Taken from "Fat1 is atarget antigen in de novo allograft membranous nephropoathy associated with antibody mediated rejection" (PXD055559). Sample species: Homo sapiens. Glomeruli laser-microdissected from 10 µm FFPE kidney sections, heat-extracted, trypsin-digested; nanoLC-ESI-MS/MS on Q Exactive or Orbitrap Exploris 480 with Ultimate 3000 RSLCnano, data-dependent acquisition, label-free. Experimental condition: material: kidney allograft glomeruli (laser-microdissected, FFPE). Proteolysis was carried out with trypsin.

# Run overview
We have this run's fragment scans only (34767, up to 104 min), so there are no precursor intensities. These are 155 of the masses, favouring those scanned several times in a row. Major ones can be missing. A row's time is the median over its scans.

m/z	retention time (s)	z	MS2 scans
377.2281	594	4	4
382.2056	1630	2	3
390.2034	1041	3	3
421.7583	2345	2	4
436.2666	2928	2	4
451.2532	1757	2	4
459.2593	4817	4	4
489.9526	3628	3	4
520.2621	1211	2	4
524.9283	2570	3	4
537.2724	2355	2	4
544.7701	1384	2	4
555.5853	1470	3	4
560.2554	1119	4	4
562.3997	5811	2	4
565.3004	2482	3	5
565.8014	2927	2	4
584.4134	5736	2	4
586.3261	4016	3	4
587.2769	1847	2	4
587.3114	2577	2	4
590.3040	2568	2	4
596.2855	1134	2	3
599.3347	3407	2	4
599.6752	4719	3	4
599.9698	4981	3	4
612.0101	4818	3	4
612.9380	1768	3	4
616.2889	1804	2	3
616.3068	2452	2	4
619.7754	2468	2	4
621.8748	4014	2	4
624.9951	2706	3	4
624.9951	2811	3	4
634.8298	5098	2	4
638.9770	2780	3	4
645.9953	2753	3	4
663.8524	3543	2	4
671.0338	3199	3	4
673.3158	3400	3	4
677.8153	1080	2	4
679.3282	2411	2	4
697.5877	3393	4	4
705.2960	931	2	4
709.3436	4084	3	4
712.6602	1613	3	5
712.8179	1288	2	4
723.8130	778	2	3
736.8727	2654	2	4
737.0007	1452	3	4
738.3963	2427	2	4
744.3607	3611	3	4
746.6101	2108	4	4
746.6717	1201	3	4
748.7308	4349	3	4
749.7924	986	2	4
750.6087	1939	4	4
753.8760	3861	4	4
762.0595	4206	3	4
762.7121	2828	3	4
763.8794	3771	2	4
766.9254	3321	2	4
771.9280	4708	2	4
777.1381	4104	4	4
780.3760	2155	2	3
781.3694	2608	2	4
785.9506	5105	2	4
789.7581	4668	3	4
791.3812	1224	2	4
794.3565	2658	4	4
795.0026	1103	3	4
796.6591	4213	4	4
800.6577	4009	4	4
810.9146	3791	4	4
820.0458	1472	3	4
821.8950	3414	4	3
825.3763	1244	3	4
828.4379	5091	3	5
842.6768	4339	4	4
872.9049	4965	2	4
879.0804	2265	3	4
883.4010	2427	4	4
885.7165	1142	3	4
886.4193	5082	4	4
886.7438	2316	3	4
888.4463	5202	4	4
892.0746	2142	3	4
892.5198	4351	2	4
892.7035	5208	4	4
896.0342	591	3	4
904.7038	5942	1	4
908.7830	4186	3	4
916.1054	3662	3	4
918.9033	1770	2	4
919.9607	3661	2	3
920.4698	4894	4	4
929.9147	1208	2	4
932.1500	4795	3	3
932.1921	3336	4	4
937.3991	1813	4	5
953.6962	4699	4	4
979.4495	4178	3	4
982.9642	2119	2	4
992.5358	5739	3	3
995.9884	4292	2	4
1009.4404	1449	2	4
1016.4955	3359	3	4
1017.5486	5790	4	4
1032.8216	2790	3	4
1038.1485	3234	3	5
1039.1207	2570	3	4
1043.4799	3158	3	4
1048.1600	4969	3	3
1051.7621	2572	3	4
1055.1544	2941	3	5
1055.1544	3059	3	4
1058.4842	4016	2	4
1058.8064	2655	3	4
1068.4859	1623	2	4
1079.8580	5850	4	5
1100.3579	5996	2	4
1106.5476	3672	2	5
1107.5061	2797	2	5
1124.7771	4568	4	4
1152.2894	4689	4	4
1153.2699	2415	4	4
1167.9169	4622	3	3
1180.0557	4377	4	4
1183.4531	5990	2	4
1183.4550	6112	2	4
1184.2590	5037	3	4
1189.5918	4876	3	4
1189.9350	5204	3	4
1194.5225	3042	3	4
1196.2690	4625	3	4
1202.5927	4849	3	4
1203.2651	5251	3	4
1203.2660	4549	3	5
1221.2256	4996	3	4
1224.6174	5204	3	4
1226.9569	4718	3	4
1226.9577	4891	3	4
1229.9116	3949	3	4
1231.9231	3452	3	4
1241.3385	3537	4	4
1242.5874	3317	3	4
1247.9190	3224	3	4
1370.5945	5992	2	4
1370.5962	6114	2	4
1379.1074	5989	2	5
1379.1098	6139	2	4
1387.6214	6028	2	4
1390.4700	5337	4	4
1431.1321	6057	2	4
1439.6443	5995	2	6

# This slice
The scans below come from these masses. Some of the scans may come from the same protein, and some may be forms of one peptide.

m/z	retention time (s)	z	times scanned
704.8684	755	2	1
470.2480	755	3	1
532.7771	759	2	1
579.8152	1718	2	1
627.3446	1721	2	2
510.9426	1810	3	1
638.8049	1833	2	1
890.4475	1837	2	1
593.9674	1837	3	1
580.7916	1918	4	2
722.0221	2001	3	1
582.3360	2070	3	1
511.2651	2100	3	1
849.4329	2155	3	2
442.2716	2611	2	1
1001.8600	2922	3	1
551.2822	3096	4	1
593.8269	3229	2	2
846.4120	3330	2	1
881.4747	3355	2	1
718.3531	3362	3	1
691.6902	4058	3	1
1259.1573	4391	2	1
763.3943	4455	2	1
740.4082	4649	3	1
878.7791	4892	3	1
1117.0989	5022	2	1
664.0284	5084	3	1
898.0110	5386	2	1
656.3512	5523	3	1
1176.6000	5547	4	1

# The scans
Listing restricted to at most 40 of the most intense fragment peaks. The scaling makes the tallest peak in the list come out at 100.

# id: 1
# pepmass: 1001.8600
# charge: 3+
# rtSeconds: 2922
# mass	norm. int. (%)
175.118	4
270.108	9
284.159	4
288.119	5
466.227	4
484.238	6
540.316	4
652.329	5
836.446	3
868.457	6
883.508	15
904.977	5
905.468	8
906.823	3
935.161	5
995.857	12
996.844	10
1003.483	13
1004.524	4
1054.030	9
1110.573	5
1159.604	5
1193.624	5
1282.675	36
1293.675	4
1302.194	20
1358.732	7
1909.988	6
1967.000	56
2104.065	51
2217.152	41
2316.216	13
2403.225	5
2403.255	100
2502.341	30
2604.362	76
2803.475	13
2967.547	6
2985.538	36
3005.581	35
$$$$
Candidate: EASITVSVLHGTHSGPSYTPVPGSTRPIR 99%
Source protein: Basement membrane-specific heparan sulfate proteoglycan core protein (HSPG2, P98160)
Fragment ions:
y1: 175.118
b3-H2O: 270.108
b3: 288.119
b5-H2O: 484.238
y10++: 540.316
y16++: 836.446
y8: 883.508
y17++: 904.977
y27+++: 935.161
precursor-H2O+++: 995.857
y23-NH3++: 1193.624
y25-NH3++: 1293.675
y25++: 1302.194
y26++: 1358.732
y18: 1909.988
y19: 1967.000
y20: 2104.065
y21: 2217.152
y22: 2316.216
y23: 2403.255
y24: 2502.341
y27: 2803.475

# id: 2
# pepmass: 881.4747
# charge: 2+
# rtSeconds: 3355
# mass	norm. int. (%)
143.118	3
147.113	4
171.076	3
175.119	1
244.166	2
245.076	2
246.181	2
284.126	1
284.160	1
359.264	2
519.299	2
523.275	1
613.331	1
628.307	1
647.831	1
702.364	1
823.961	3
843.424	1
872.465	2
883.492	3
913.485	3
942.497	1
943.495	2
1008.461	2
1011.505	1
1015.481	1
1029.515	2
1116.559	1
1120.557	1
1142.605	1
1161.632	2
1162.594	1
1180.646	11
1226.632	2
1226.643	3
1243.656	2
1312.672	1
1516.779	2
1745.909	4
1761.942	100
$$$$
Candidate: DELTK(+14.02)NQVSLTC(+57.02)LVK 85%
Source protein: Immunoglobulin gamma-1 heavy chain (P0DOX5) (or a close relative)
Fragment ions:
y1: 147.113
b2: 245.076
y2: 246.181
y3: 359.264
y4: 519.299
b11-H2O++: 613.331
y14++: 823.961
b7: 843.424
precursor-H2O++: 872.465
b8: 942.497
b8 iso1: 943.495
b9-H2O: 1011.505
b9: 1029.515
b10: 1142.605
y10: 1161.632
b11-NH3: 1226.632
b11: 1243.656
b13: 1516.779
precursor: 1761.942

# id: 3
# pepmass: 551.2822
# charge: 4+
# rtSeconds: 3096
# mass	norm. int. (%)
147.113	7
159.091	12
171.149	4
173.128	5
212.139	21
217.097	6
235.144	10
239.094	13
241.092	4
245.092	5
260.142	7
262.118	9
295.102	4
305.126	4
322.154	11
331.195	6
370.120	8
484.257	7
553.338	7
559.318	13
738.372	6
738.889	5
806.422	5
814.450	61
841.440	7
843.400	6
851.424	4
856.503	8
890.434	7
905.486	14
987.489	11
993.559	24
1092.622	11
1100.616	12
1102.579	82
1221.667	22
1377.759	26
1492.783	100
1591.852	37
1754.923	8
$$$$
Candidate: FNWYVDGVEVHNAKTK(+42.01)PR 45% / FNWYVDGVEVHNAK(+42.01)TKPR 40%
These differ only in where the modification sits.
Source protein: Immunoglobulin gamma-1 heavy chain (P0DOX5) (or a close relative)
Fragment ions, assuming the first:
imm(W): 159.091
b2-NH3: 245.092
b2: 262.118
y7: 856.503
y8: 993.559
y9: 1092.622
y10: 1221.667
y12: 1377.759
y13: 1492.783
y14: 1591.852
y15: 1754.923

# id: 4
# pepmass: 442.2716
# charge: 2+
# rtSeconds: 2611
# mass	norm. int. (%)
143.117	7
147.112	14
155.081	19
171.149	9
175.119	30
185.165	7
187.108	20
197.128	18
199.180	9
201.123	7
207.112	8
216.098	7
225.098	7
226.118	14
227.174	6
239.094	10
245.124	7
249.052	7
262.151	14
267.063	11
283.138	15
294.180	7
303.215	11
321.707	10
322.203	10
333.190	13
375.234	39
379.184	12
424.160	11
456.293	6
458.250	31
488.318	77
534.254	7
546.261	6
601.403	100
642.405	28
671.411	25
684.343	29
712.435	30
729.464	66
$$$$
Candidate: GPQLLLSR 40% / GPLQLLSR 35%
The peaks leave doubt about the order of one residue pair.
Fragment ions, assuming the first:
b2: 155.081
y1: 175.119
internal LL-CO: 199.180
internal LS: 201.123
internal PQ: 226.118
internal LL: 227.174
y2-NH3: 245.124
y2: 262.151
b3: 283.138
y3: 375.234
y4: 488.318
y5: 601.403
y6-NH3: 712.435
y6: 729.464

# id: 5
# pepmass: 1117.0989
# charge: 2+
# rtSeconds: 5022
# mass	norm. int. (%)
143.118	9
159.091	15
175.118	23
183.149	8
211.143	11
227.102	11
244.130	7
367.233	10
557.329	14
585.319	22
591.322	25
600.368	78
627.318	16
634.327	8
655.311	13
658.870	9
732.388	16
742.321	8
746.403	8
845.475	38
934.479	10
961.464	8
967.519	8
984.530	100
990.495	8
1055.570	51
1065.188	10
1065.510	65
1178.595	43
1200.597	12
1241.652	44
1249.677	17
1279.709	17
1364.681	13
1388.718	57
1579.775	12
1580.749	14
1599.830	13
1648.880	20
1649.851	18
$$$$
Candidate: KEDLVFIFWAPESAPLKSK(+27.99) 35%
Source protein: Cofilin-1 (CFL1, P23528) (or a close relative), if the peptide is right
Fragment ions:
imm(W): 159.091
internal PL-CO: 183.149
internal PL: 211.143
internal PE: 227.102
y2-H2O: 244.130
a5: 557.329
b5: 585.319
y5: 600.368
b6: 732.388
b7: 845.475
y9-NH3: 967.519
y9: 984.530
y10: 1055.570
y11: 1241.652
b10: 1249.677
y12: 1388.718
y14: 1648.880

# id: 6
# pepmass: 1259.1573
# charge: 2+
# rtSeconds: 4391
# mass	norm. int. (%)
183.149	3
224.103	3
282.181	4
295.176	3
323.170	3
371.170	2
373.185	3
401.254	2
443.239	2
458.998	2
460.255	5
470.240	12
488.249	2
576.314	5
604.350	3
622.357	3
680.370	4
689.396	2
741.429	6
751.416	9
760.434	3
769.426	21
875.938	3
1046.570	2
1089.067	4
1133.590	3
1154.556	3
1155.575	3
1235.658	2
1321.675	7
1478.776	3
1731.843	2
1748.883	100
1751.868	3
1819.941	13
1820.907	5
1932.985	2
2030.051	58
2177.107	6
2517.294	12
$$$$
Candidate: GPSVFPLAPSSK(+27.99)STSGGTAALGC(+57.02)LVK 35%
Source protein: Immunoglobulin gamma-1 heavy chain (P0DOX5) (or a close relative), if the peptide is right
Fragment ions:
b3-H2O: 224.103
internal PLA: 282.181
b4-H2O: 323.170
a5: 460.255
b5-H2O: 470.240
b5: 488.249
y5: 576.314
b7-H2O: 680.370
y6: 689.396
a8: 741.429
b8-H2O: 751.416
y7: 760.434
b8: 769.426
y11: 1046.570
y22++: 1089.067
y12: 1133.590
y14: 1321.675
y18-NH3: 1731.843
y18: 1748.883
y19: 1819.941
y20: 1932.985
y21: 2030.051
y22: 2177.107
precursor: 2517.294

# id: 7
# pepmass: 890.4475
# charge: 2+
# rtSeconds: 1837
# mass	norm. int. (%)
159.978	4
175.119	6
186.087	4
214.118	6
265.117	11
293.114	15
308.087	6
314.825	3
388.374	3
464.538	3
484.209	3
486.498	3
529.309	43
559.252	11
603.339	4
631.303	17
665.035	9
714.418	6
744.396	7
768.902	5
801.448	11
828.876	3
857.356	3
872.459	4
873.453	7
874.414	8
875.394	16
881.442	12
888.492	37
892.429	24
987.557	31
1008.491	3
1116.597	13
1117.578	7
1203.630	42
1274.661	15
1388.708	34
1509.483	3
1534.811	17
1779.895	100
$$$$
Candidate: EYVNASEVSSGKPVSAR 99%
Source protein: Zinc finger protein 185 (ZNF185, O15231)
Fragment ions:
y1: 175.119
internal NA: 186.087
internal VN: 214.118
a2: 265.117
b2: 293.114
y5: 529.309
b5-H2O: 559.252
y7: 714.418
y15++: 744.396
y8: 801.448
precursor-H2O++: 881.442
y9: 888.492
y10: 987.557
y11: 1116.597
y12: 1203.630
y13: 1274.661
y14: 1388.708
precursor: 1779.895

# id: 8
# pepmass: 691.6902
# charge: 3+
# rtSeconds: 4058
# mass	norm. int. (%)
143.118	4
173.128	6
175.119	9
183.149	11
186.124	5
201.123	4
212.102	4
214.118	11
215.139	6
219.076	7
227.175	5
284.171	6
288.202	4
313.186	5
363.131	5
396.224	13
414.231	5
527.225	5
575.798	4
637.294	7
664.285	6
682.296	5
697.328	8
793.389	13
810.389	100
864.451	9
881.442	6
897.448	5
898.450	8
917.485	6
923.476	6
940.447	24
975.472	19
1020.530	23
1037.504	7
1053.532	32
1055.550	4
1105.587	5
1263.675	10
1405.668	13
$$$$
Candidate: none found

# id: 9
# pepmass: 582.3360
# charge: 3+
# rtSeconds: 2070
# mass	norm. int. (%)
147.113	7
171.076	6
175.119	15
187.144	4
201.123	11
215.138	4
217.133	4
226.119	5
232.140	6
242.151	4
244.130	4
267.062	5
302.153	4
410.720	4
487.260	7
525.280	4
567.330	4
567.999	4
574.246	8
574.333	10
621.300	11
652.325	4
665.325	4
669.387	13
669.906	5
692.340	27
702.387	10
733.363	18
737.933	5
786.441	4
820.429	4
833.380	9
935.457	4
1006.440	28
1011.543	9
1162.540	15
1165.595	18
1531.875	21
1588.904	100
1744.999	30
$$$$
Candidate: (+57.02)-VGGHLRPGIVQSGGVVR 35%
Source protein: Basement membrane-specific heparan sulfate proteoglycan core protein (HSPG2, P98160), if the peptide is right
Fragment ions:
y1: 175.119
y6: 574.333
y7: 702.387
y14++: 737.933
y16-NH3++: 786.441
y15: 1531.875
y16: 1588.904
precursor: 1744.999

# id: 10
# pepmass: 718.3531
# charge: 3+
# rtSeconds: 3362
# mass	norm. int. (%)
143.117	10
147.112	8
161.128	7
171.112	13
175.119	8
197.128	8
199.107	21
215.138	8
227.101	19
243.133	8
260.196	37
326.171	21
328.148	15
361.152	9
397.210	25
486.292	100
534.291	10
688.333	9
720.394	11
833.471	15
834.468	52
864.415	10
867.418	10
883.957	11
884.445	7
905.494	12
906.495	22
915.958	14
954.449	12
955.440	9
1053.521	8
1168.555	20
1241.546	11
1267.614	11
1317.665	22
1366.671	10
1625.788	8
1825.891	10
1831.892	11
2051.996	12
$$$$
Candidate: TPEVTC(+57.02)VVVDVSHEDPEVK(+14.02) 90%
Source protein: Immunoglobulin gamma-1 heavy chain (P0DOX5) (or a close relative)
Fragment ions:
y1-H2O: 143.117
y1: 161.128
a2: 171.112
b2: 199.107
internal PE: 227.101
y2: 260.196
internal PEV: 326.171
b3: 328.148
internal VTC(+57.02): 361.152
y4: 486.292
y7: 867.418
y8: 954.449
y9: 1053.521
y10: 1168.555
y11: 1267.614
y12: 1366.671
y14: 1625.788
y16: 1825.891
y18: 2051.996

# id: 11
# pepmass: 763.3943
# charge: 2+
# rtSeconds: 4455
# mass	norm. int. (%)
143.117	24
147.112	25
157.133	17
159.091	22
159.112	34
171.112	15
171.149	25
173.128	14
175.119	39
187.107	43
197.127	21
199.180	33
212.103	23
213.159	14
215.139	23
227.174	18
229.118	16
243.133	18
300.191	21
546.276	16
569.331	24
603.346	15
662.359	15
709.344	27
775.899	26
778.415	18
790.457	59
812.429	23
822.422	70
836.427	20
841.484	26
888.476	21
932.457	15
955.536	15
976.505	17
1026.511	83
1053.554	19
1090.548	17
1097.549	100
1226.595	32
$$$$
Candidate: SVLEAGFLYGQWR 99%
Source protein: Gap junction alpha-4 protein (GJA4, P35212)
Fragment ions:
imm(W): 159.091
a2: 159.112
y1: 175.119
b2: 187.107
internal VL: 213.159
internal LE-CO: 215.139
internal LE: 243.133
b3: 300.191
y4: 546.276
y5: 709.344
y6: 822.422
y8: 1026.511
y9: 1097.549
y10: 1226.595

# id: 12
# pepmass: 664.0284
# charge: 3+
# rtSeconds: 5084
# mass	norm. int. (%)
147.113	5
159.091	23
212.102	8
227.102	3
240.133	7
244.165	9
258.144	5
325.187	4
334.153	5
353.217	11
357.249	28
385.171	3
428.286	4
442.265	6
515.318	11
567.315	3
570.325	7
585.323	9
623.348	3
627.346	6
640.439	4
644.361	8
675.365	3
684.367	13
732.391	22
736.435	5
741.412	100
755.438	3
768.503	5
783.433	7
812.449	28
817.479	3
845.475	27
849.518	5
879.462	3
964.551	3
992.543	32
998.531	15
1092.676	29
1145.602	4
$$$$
Candidate: KEDLVFIFWAPESAPLK 99%
Source protein: Cofilin-1 (CFL1, P23528) (or a close relative)
Fragment ions:
y1: 147.113
imm(W): 159.091
internal PE: 227.102
b2-H2O: 240.133
b2: 258.144
internal FW: 334.153
y3: 357.249
internal APES: 385.171
y4: 428.286
y5: 515.318
b5-H2O: 567.315
b5: 585.323
y6: 644.361
b6: 732.391
y7: 741.412
y8: 812.449
a7: 817.479
b7: 845.475
a8: 964.551
b8: 992.543
y9: 998.531
y10: 1145.602

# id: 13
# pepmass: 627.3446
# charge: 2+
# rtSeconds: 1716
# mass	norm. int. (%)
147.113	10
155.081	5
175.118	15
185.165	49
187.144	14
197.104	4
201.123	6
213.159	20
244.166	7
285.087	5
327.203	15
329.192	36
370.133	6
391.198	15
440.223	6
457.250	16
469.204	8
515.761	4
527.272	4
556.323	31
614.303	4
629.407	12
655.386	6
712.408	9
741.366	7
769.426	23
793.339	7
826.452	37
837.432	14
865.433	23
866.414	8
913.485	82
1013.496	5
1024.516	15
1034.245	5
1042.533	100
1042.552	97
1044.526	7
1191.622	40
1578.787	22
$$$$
Candidate: LVQSGGGVVQPGR 90%
Source protein: Immunoglobulin gamma-1 heavy chain (P0DOX5)
Fragment ions:
internal PG: 155.081
y1: 175.118
a2: 185.165
b2: 213.159
internal VVQ: 327.203
y3: 329.192
y4-NH3: 440.223
y4: 457.250
y5: 556.323
y6: 655.386
y7: 712.408
y8: 769.426
y9: 826.452
y10: 913.485
y11-NH3: 1024.516

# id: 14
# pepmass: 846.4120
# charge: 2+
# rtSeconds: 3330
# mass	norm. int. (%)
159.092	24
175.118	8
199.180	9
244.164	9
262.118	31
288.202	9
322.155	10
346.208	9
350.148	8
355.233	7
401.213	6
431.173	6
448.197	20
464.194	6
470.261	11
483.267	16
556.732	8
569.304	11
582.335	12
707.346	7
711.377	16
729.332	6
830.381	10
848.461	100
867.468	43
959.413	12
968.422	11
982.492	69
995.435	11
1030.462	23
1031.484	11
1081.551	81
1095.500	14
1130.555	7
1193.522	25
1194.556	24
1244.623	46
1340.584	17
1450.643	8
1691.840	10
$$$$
Candidate: no reliable match

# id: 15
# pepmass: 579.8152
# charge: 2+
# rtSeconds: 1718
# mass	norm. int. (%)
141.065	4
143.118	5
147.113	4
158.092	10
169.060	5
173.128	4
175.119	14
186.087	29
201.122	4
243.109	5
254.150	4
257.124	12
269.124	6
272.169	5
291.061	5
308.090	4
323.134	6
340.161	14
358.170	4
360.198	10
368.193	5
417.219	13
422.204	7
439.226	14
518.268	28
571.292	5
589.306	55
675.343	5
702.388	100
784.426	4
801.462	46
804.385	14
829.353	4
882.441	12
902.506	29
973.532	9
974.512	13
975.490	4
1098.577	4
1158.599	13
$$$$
Candidate: no confident match

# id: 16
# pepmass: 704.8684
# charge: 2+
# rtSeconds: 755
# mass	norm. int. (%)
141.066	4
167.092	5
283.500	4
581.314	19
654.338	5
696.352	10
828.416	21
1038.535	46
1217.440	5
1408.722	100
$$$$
Candidate: RKEEVADPTAHR 60%
Source protein: KN motif and ankyrin repeat domain-containing protein 2 (KANK2, Q63ZY3), if the peptide is right
Fragment ions:
y5: 581.314
y6: 696.352
b7: 828.416
precursor: 1408.722

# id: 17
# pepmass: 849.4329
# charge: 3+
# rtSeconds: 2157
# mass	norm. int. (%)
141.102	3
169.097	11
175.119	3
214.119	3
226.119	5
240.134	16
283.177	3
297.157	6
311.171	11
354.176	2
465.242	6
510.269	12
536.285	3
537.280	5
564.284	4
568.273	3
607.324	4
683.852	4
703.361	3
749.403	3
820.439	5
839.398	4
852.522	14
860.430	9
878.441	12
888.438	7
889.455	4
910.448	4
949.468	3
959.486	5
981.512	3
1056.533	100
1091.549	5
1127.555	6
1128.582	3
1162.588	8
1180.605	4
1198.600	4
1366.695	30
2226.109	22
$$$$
Candidate: APGAPQVQAEEAELTVEAGHTATLR 90%
Source protein: Basement membrane-specific heparan sulfate proteoglycan core protein (HSPG2, P98160)
Fragment ions:
a2: 141.102
b2: 169.097
y1: 175.119
b3: 226.119
b4: 297.157
b8: 749.403
b9: 820.439
b10: 949.468
y23-H2O++: 1180.605

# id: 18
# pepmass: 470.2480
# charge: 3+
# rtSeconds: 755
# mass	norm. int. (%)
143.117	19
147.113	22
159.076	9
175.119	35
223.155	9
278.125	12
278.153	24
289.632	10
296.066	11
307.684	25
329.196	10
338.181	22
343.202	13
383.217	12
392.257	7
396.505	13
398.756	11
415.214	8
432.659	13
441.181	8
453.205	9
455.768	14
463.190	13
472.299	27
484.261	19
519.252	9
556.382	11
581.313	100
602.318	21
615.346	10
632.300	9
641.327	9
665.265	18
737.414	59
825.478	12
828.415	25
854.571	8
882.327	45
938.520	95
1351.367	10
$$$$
Candidate: RKEEVADPTAHR 90%
Source protein: KN motif and ankyrin repeat domain-containing protein 2 (KANK2, Q63ZY3)
Fragment ions:
y1: 175.119
y3: 383.217
y4: 484.261
y5: 581.313
b7: 828.415

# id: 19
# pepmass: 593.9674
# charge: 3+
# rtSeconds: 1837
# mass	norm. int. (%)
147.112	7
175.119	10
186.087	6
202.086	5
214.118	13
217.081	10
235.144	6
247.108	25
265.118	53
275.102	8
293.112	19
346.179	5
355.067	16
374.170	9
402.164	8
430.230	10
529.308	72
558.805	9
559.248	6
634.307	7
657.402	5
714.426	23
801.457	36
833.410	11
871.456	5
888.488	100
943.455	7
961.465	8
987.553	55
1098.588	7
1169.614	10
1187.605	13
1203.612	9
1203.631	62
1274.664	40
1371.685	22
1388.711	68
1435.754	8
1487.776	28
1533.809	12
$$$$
The same neutral mass as scan 7, at another charge and at about the same time. Recurring here: scan 7's y5, y7, y8, y9, y10, y12, y13 and y14.
Candidate: EYVNASEVSSGKPVSAR 99%
Source protein: Zinc finger protein 185 (ZNF185, O15231)
Fragment ions:
y1: 175.119
internal NA: 186.087
internal VN: 214.118
internal SE: 217.081
a2: 265.118
b2-H2O: 275.102
b2: 293.112
b3-H2O: 374.170
internal NASE: 402.164
y5: 529.308
y11++: 558.805
b5-H2O: 559.248
y6: 657.402
y7: 714.426
y8: 801.457
y9-NH3: 871.456
y9: 888.488
y10: 987.553
y11-H2O: 1098.588
y12: 1203.631
y13: 1274.664
y14-NH3: 1371.685
y14: 1388.711
y15: 1487.776

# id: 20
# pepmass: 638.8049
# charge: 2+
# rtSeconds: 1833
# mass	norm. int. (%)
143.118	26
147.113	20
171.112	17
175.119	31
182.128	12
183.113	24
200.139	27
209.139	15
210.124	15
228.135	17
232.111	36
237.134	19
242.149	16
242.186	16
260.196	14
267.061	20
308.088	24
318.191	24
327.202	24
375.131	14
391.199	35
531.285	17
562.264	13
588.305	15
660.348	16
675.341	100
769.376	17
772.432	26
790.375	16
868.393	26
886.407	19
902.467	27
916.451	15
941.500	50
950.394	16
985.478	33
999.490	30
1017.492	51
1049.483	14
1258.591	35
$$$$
Candidate: QVVC(+57.02)DLGNPM(+15.99)K 99%
Source protein: Integrin alpha-V (ITGAV, P06756)
Fragment ions:
y1: 147.113
a2: 200.139
b2-H2O: 210.124
b2: 228.135
b3: 327.202
internal VC(+57.02)D: 375.131
y3: 391.199
y5: 562.264
y6: 675.341
y7: 790.375
b8-H2O: 868.393
b8: 886.407
y8: 950.394
y9-CH4SO: 985.478
y9: 1049.483

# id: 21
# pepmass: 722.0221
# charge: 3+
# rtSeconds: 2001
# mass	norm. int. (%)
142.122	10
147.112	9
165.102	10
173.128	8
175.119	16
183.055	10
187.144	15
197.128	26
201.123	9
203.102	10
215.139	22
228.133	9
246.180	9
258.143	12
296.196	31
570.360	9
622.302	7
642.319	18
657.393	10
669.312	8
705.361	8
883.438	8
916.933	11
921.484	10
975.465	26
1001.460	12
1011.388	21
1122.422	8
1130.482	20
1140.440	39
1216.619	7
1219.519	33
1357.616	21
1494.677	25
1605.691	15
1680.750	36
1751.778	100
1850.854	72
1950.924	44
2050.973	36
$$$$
Candidate: ITVVAGEHNIEETEHTEQK 99%
Source protein: Coagulation factor IX (F9, P00740)
Fragment ions:
y1: 147.112
internal TV-CO: 173.128
a2: 187.144
b2-H2O: 197.128
internal TV: 201.123
b2: 215.139
internal NI: 228.133
y2-NH3: 258.143
b3-H2O: 296.196
y10++: 622.302
y5: 642.319
y16-H2O++: 916.933
b9: 921.484
y17++: 975.465
y8: 1001.460
y9: 1130.482
y11: 1357.616
y12: 1494.677
y13-H2O: 1605.691
y14: 1680.750
y15: 1751.778
y16: 1850.854
y18: 2050.973

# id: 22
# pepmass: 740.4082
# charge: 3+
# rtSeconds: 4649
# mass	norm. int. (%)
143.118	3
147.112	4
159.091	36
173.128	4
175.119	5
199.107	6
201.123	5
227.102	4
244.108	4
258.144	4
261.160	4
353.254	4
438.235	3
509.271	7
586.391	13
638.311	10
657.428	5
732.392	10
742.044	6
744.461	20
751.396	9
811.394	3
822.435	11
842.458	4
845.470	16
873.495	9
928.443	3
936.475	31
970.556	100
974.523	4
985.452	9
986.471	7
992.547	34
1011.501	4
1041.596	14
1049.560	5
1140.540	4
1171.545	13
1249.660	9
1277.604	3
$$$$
Against scan 12, the neutral mass is about 229.14 Da heavier. The peaks in common include scan 12's b2, b6, b7, b8 and y1. Shifted by that mass: scan 12's y3 to 586.391 (y5 here), y4 to 657.428 (y6 here), y5 to 744.461 (y7 here), y6 to 873.495 (y8 here), y7 to 970.556 (y9 here).
Candidate: KEDLVFIFWAPESAPLK(+14.02)SK 80%
Source protein: Cofilin-1 (CFL1, P23528) (or a close relative), if the peptide is right
Fragment ions:
y1: 147.112
imm(W): 159.091
internal PE-CO: 199.107
internal PE: 227.102
b2: 258.144
internal FI: 261.160
internal PLK(+14.02): 353.254
y5: 586.391
y6: 657.428
b6: 732.392
y7: 744.461
b7: 845.470
y8: 873.495
y9: 970.556
b8: 992.547
y10: 1041.596
b10: 1249.660

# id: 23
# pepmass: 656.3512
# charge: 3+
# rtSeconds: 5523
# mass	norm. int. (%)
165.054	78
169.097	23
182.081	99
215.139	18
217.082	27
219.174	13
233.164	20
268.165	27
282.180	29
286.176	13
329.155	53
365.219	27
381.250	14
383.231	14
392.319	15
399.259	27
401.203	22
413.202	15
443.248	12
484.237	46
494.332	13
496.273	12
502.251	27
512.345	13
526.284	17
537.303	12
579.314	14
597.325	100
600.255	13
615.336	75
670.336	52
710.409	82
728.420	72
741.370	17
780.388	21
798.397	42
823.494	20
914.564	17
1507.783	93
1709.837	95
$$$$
Candidate: TDIATLLIPAITTADAGFY 90%
Source protein: Basement membrane-specific heparan sulfate proteoglycan core protein (HSPG2, P98160)
Fragment ions:
internal PA: 169.097
y1: 182.081
internal TL: 215.139
b2: 217.082
internal IAT-H2O: 268.165
internal IPA: 282.180
internal IAT: 286.176
internal PAIT: 383.231
internal IATL: 399.259
b4: 401.203
b5-H2O: 484.237
b5: 502.251
b6-H2O: 597.325
b6: 615.336
b7-H2O: 710.409
b7: 728.420
b8-H2O: 823.494

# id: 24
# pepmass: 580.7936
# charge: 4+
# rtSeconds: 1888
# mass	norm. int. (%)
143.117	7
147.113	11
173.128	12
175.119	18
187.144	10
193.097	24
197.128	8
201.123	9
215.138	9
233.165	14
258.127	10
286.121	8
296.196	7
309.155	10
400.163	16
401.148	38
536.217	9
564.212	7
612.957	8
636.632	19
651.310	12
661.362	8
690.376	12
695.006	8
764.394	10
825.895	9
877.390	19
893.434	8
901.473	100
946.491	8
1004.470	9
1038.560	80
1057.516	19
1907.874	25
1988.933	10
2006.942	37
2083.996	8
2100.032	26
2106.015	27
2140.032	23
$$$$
Relative to scan 21, this peptide measures about 156.10 Da heavier. Recurring here: scan 21's b2. Shifted by that mass: scan 21's y15 to 1907.874 (y16 here), y16 to 2006.942 (y17 here).
Candidate: ITVVAGEHNIEETEHTEQKR 90%
Source protein: Coagulation factor IX (F9, P00740)
Fragment ions:
y1: 175.119
a2: 187.144
b2-H2O: 197.128
b2: 215.138
b3-H2O: 296.196
y15+++: 612.957
y16+++: 636.632
y5: 661.362
y13++: 825.895
y16: 1907.874
y17-H2O: 1988.933
y17: 2006.942
y18: 2106.015

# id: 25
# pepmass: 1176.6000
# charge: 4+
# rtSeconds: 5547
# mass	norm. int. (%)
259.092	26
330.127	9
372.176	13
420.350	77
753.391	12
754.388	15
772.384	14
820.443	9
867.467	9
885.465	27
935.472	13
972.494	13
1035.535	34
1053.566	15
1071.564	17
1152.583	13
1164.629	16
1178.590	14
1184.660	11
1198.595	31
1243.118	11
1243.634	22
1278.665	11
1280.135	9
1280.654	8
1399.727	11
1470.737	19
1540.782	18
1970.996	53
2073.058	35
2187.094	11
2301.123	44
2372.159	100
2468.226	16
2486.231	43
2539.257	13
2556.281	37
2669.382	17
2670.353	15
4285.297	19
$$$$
Candidate: ILETTTFFQRAVYLGELPHDQDVVEYIMNQPNVVPRINSR via the M+1 peak 30% / ILETTTFFQ(+0.98)RAVYLGELPHDQDVVEYIMNQPNVVPRINSR 5% / ILETTTFFQRAVYLGELPHDQDVVEYIMNQPN(+0.98)VVPRINSR 5% / ILETTTFFQRAVYLGELPHDQDVVEYIMN(+0.98)QPNVVPRINSR 5%
The extra dalton could be deamidation or an isotope peak.
Source protein: UDP-glucose:glycoprotein glucosyltransferase 1 (UGGT1, Q9NYU2), if the peptide is right
Fragment ions, assuming the first:
y13-NH3++: 754.388
b16++: 935.472
y21++: 1243.634
y35++: 2073.058
y21-H2O: 2468.226
y21: 2486.231

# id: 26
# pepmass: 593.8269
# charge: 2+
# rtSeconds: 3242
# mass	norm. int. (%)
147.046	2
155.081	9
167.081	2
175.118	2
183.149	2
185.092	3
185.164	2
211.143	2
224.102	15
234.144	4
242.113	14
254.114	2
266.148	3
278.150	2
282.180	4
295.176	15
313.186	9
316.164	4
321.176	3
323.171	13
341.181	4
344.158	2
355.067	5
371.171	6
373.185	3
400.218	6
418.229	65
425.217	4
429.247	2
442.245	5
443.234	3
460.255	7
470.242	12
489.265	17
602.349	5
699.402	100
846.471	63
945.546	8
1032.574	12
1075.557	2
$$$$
Candidate: GPSVFPLAPSSK 99%
Source protein: Immunoglobulin gamma-1 heavy chain (P0DOX5) (or a close relative)
Fragment ions:
b2: 155.081
internal PS-H2O: 167.081
internal PL-CO: 183.149
internal PS: 185.092
internal PL: 211.143
b3-H2O: 224.102
y2: 234.144
b3: 242.113
internal PLA: 282.180
a4: 313.186
y3: 321.176
b4-H2O: 323.171
b4: 341.181
y4-H2O: 400.218
y4: 418.229
internal FPLA: 429.247
b5-H2O: 470.242
y5: 489.265
y6: 602.349
y7: 699.402
y8: 846.471
y9: 945.546
y10: 1032.574

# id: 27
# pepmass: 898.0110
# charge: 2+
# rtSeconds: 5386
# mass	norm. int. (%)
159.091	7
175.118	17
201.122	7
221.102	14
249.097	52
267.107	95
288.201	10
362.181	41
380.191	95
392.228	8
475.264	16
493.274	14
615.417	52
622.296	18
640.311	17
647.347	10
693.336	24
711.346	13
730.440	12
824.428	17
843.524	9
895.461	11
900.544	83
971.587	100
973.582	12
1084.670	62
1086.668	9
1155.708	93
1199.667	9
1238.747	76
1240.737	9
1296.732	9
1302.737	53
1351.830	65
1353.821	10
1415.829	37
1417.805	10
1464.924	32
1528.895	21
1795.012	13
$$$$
Candidate: EHLLM(+15.99)ALAGIDTLLIR 99%
Source protein: Basement membrane-specific heparan sulfate proteoglycan core protein (HSPG2, P98160)
Fragment ions:
y1: 175.118
b2-H2O: 249.097
b2: 267.107
y2: 288.201
b3-H2O: 362.181
b3: 380.191
b4-H2O: 475.264
b4: 493.274
y5: 615.417
b5-H2O: 622.296
b5: 640.311
b6-CH4SO: 647.347
b6-H2O: 693.336
b6: 711.346
y6: 730.440
b7: 824.428
y7: 843.524
b8: 895.461
y8: 900.544
y9: 971.587
y10: 1084.670
y11: 1155.708
y12-CH4SO: 1238.747
y12: 1302.737
y13-CH4SO: 1351.830
y13: 1415.829
y14: 1528.895
precursor: 1795.012

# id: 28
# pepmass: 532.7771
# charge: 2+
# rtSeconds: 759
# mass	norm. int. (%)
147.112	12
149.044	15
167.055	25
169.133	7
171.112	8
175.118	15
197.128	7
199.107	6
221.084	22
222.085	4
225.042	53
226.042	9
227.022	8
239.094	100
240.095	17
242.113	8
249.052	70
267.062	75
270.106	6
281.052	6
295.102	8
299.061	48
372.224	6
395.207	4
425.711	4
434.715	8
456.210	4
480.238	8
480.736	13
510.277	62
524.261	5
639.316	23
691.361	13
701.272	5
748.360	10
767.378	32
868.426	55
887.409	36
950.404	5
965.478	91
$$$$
Candidate: VPTQEPTHR 99%
Source protein: KN motif and ankyrin repeat domain-containing protein 2 (KANK2, Q63ZY3)
Fragment ions:
a2: 169.133
y1: 175.118
b2: 197.128
y7-H2O++: 425.711
y7++: 434.715
internal PTQE: 456.210
y4: 510.277
precursor-NH3++: 524.261
y5: 639.316
y6: 767.378
y7: 868.426
y8: 965.478

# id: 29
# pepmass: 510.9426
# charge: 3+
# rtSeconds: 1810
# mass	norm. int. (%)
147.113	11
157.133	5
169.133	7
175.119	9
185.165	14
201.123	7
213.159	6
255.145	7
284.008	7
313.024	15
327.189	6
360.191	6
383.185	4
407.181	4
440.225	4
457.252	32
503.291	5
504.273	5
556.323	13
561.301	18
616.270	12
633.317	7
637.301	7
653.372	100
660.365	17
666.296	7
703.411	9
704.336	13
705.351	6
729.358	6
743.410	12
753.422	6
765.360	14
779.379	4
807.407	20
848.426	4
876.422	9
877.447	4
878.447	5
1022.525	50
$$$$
Candidate: no reliable match

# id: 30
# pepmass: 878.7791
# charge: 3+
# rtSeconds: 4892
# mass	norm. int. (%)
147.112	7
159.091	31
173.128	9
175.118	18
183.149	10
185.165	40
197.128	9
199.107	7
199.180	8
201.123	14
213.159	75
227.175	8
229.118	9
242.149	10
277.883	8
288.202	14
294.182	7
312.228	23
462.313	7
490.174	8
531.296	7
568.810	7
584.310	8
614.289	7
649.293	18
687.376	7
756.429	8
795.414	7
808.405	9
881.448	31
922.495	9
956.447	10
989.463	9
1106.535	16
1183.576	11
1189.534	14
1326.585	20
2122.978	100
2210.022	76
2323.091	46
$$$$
Candidate: VLVLSPDTLQLEHMFYVGQDSSR 90%
Source protein: Rho guanine nucleotide exchange factor 17 (ARHGEF17, Q96PE2)
Fragment ions:
internal LS-CO: 173.128
y1: 175.118
a2: 185.165
internal LS: 201.123
b2: 213.159
internal LQ: 242.149
b3: 312.228
y6: 649.293
y10: 1189.534
y11: 1326.585
y18: 2122.978
y19: 2210.022
y20: 2323.091

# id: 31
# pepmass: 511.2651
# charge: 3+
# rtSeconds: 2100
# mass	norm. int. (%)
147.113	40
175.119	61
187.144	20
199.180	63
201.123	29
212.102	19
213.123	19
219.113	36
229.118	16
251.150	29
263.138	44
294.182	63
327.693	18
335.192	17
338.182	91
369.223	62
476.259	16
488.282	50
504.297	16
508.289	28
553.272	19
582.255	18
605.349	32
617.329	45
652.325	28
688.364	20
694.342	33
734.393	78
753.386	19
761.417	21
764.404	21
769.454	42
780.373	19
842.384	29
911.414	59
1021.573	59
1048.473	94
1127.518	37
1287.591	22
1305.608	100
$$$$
Candidate: IISGIHMQTSESTK 99%
Source protein: Platelet endothelial cell adhesion molecule (PECAM1, P16284)
Fragment ions:
y1: 147.113
a2: 199.180
y3: 335.192
y7: 780.373
y8: 911.414
y9: 1048.473
y12-H2O: 1287.591
y12: 1305.608

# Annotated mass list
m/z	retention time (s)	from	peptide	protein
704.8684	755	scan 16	RKEEVADPTAHR (uncertain)	KANK2, if the peptide is right
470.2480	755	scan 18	RKEEVADPTAHR	KANK2
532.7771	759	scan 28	VPTQEPTHR	KANK2
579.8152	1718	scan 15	no label	-
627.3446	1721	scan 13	LVQSGGGVVQPGR	Immunoglobulin gamma-1 heavy chain (P0DOX5)
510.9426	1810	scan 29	no label	-
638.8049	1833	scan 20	QVVC(+57.02)DLGNPM(+15.99)K	ITGAV
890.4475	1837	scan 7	EYVNASEVSSGKPVSAR	ZNF185
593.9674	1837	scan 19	EYVNASEVSSGKPVSAR	ZNF185
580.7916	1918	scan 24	ITVVAGEHNIEETEHTEQKR	F9
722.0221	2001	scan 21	ITVVAGEHNIEETEHTEQK	F9
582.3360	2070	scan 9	(+57.02)-VGGHLRPGIVQSGGVVR (only a guess)	HSPG2, if the peptide is right
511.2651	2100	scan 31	IISGIHMQTSESTK	PECAM1
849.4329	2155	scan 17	APGAPQVQAEEAELTVEAGHTATLR	HSPG2
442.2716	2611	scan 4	GPQLLLSR (only a guess)	-
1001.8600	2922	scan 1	EASITVSVLHGTHSGPSYTPVPGSTRPIR	HSPG2
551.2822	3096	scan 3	FNWYVDGVEVHNAKTK(+42.01)PR (site uncertain)	Immunoglobulin gamma-1 heavy chain (P0DOX5) (or a close relative)
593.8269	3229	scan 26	GPSVFPLAPSSK	Immunoglobulin gamma-1 heavy chain (P0DOX5) (or a close relative)
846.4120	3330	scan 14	no label	-
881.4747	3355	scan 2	DELTK(+14.02)NQVSLTC(+57.02)LVK	Immunoglobulin gamma-1 heavy chain (P0DOX5) (or a close relative)
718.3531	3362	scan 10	TPEVTC(+57.02)VVVDVSHEDPEVK(+14.02)	Immunoglobulin gamma-1 heavy chain (P0DOX5) (or a close relative)
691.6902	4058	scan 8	no label	-
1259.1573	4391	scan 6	GPSVFPLAPSSK(+27.99)STSGGTAALGC(+57.02)LVK (only a guess)	Immunoglobulin gamma-1 heavy chain (P0DOX5) (or a close relative), if the peptide is right
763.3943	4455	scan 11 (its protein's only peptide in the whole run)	SVLEAGFLYGQWR	GJA4 (rests on one peptide)
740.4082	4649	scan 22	KEDLVFIFWAPESAPLK(+14.02)SK (uncertain)	CFL1 (or a close relative), if the peptide is right
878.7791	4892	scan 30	VLVLSPDTLQLEHMFYVGQDSSR	ARHGEF17
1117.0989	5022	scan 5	KEDLVFIFWAPESAPLKSK(+27.99) (only a guess)	CFL1 (or a close relative), if the peptide is right
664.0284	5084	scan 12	KEDLVFIFWAPESAPLK	CFL1 (or a close relative)
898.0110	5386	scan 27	EHLLM(+15.99)ALAGIDTLLIR	HSPG2
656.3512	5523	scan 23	TDIATLLIPAITTADAGFY	HSPG2
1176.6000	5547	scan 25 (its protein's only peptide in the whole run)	ILETTTFFQRAVYLGELPHDQDVVEYIMNQPNVVPRINSR via the M+1 peak (only a guess)	UGGT1, if the peptide is right (rests on one peptide)

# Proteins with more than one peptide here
- Scans 1, 17, 23 and 27: 4 peptides of Basement membrane-specific heparan sulfate proteoglycan core protein (HSPG2, P98160). These scans cover residues 1075-1090, 2005-2023, 2127-2155 and 3208-3232 of its 4391 residues. Scan 9 may belong here too.
- Scans 2, 3, 10, 13 and 26: 5 peptides of Immunoglobulin gamma-1 heavy chain (P0DOX5). These scans cover residues 4-16, 124-135, 258-294 and 358-372 of its 449 residues. 4 of the peptides could also come from a close relative. Scan 6 may belong here too.
- Scans 18 and 28: 2 peptides of KN motif and ankyrin repeat domain-containing protein 2 (KANK2, Q63ZY3). These scans cover residues 447-455 and 485-496 of its 851 residues. Scan 16 may belong here too.
- Scans 21 and 24: 2 peptides of Coagulation factor IX (F9, P00740). These scans cover residues 275-294 of its 461 residues.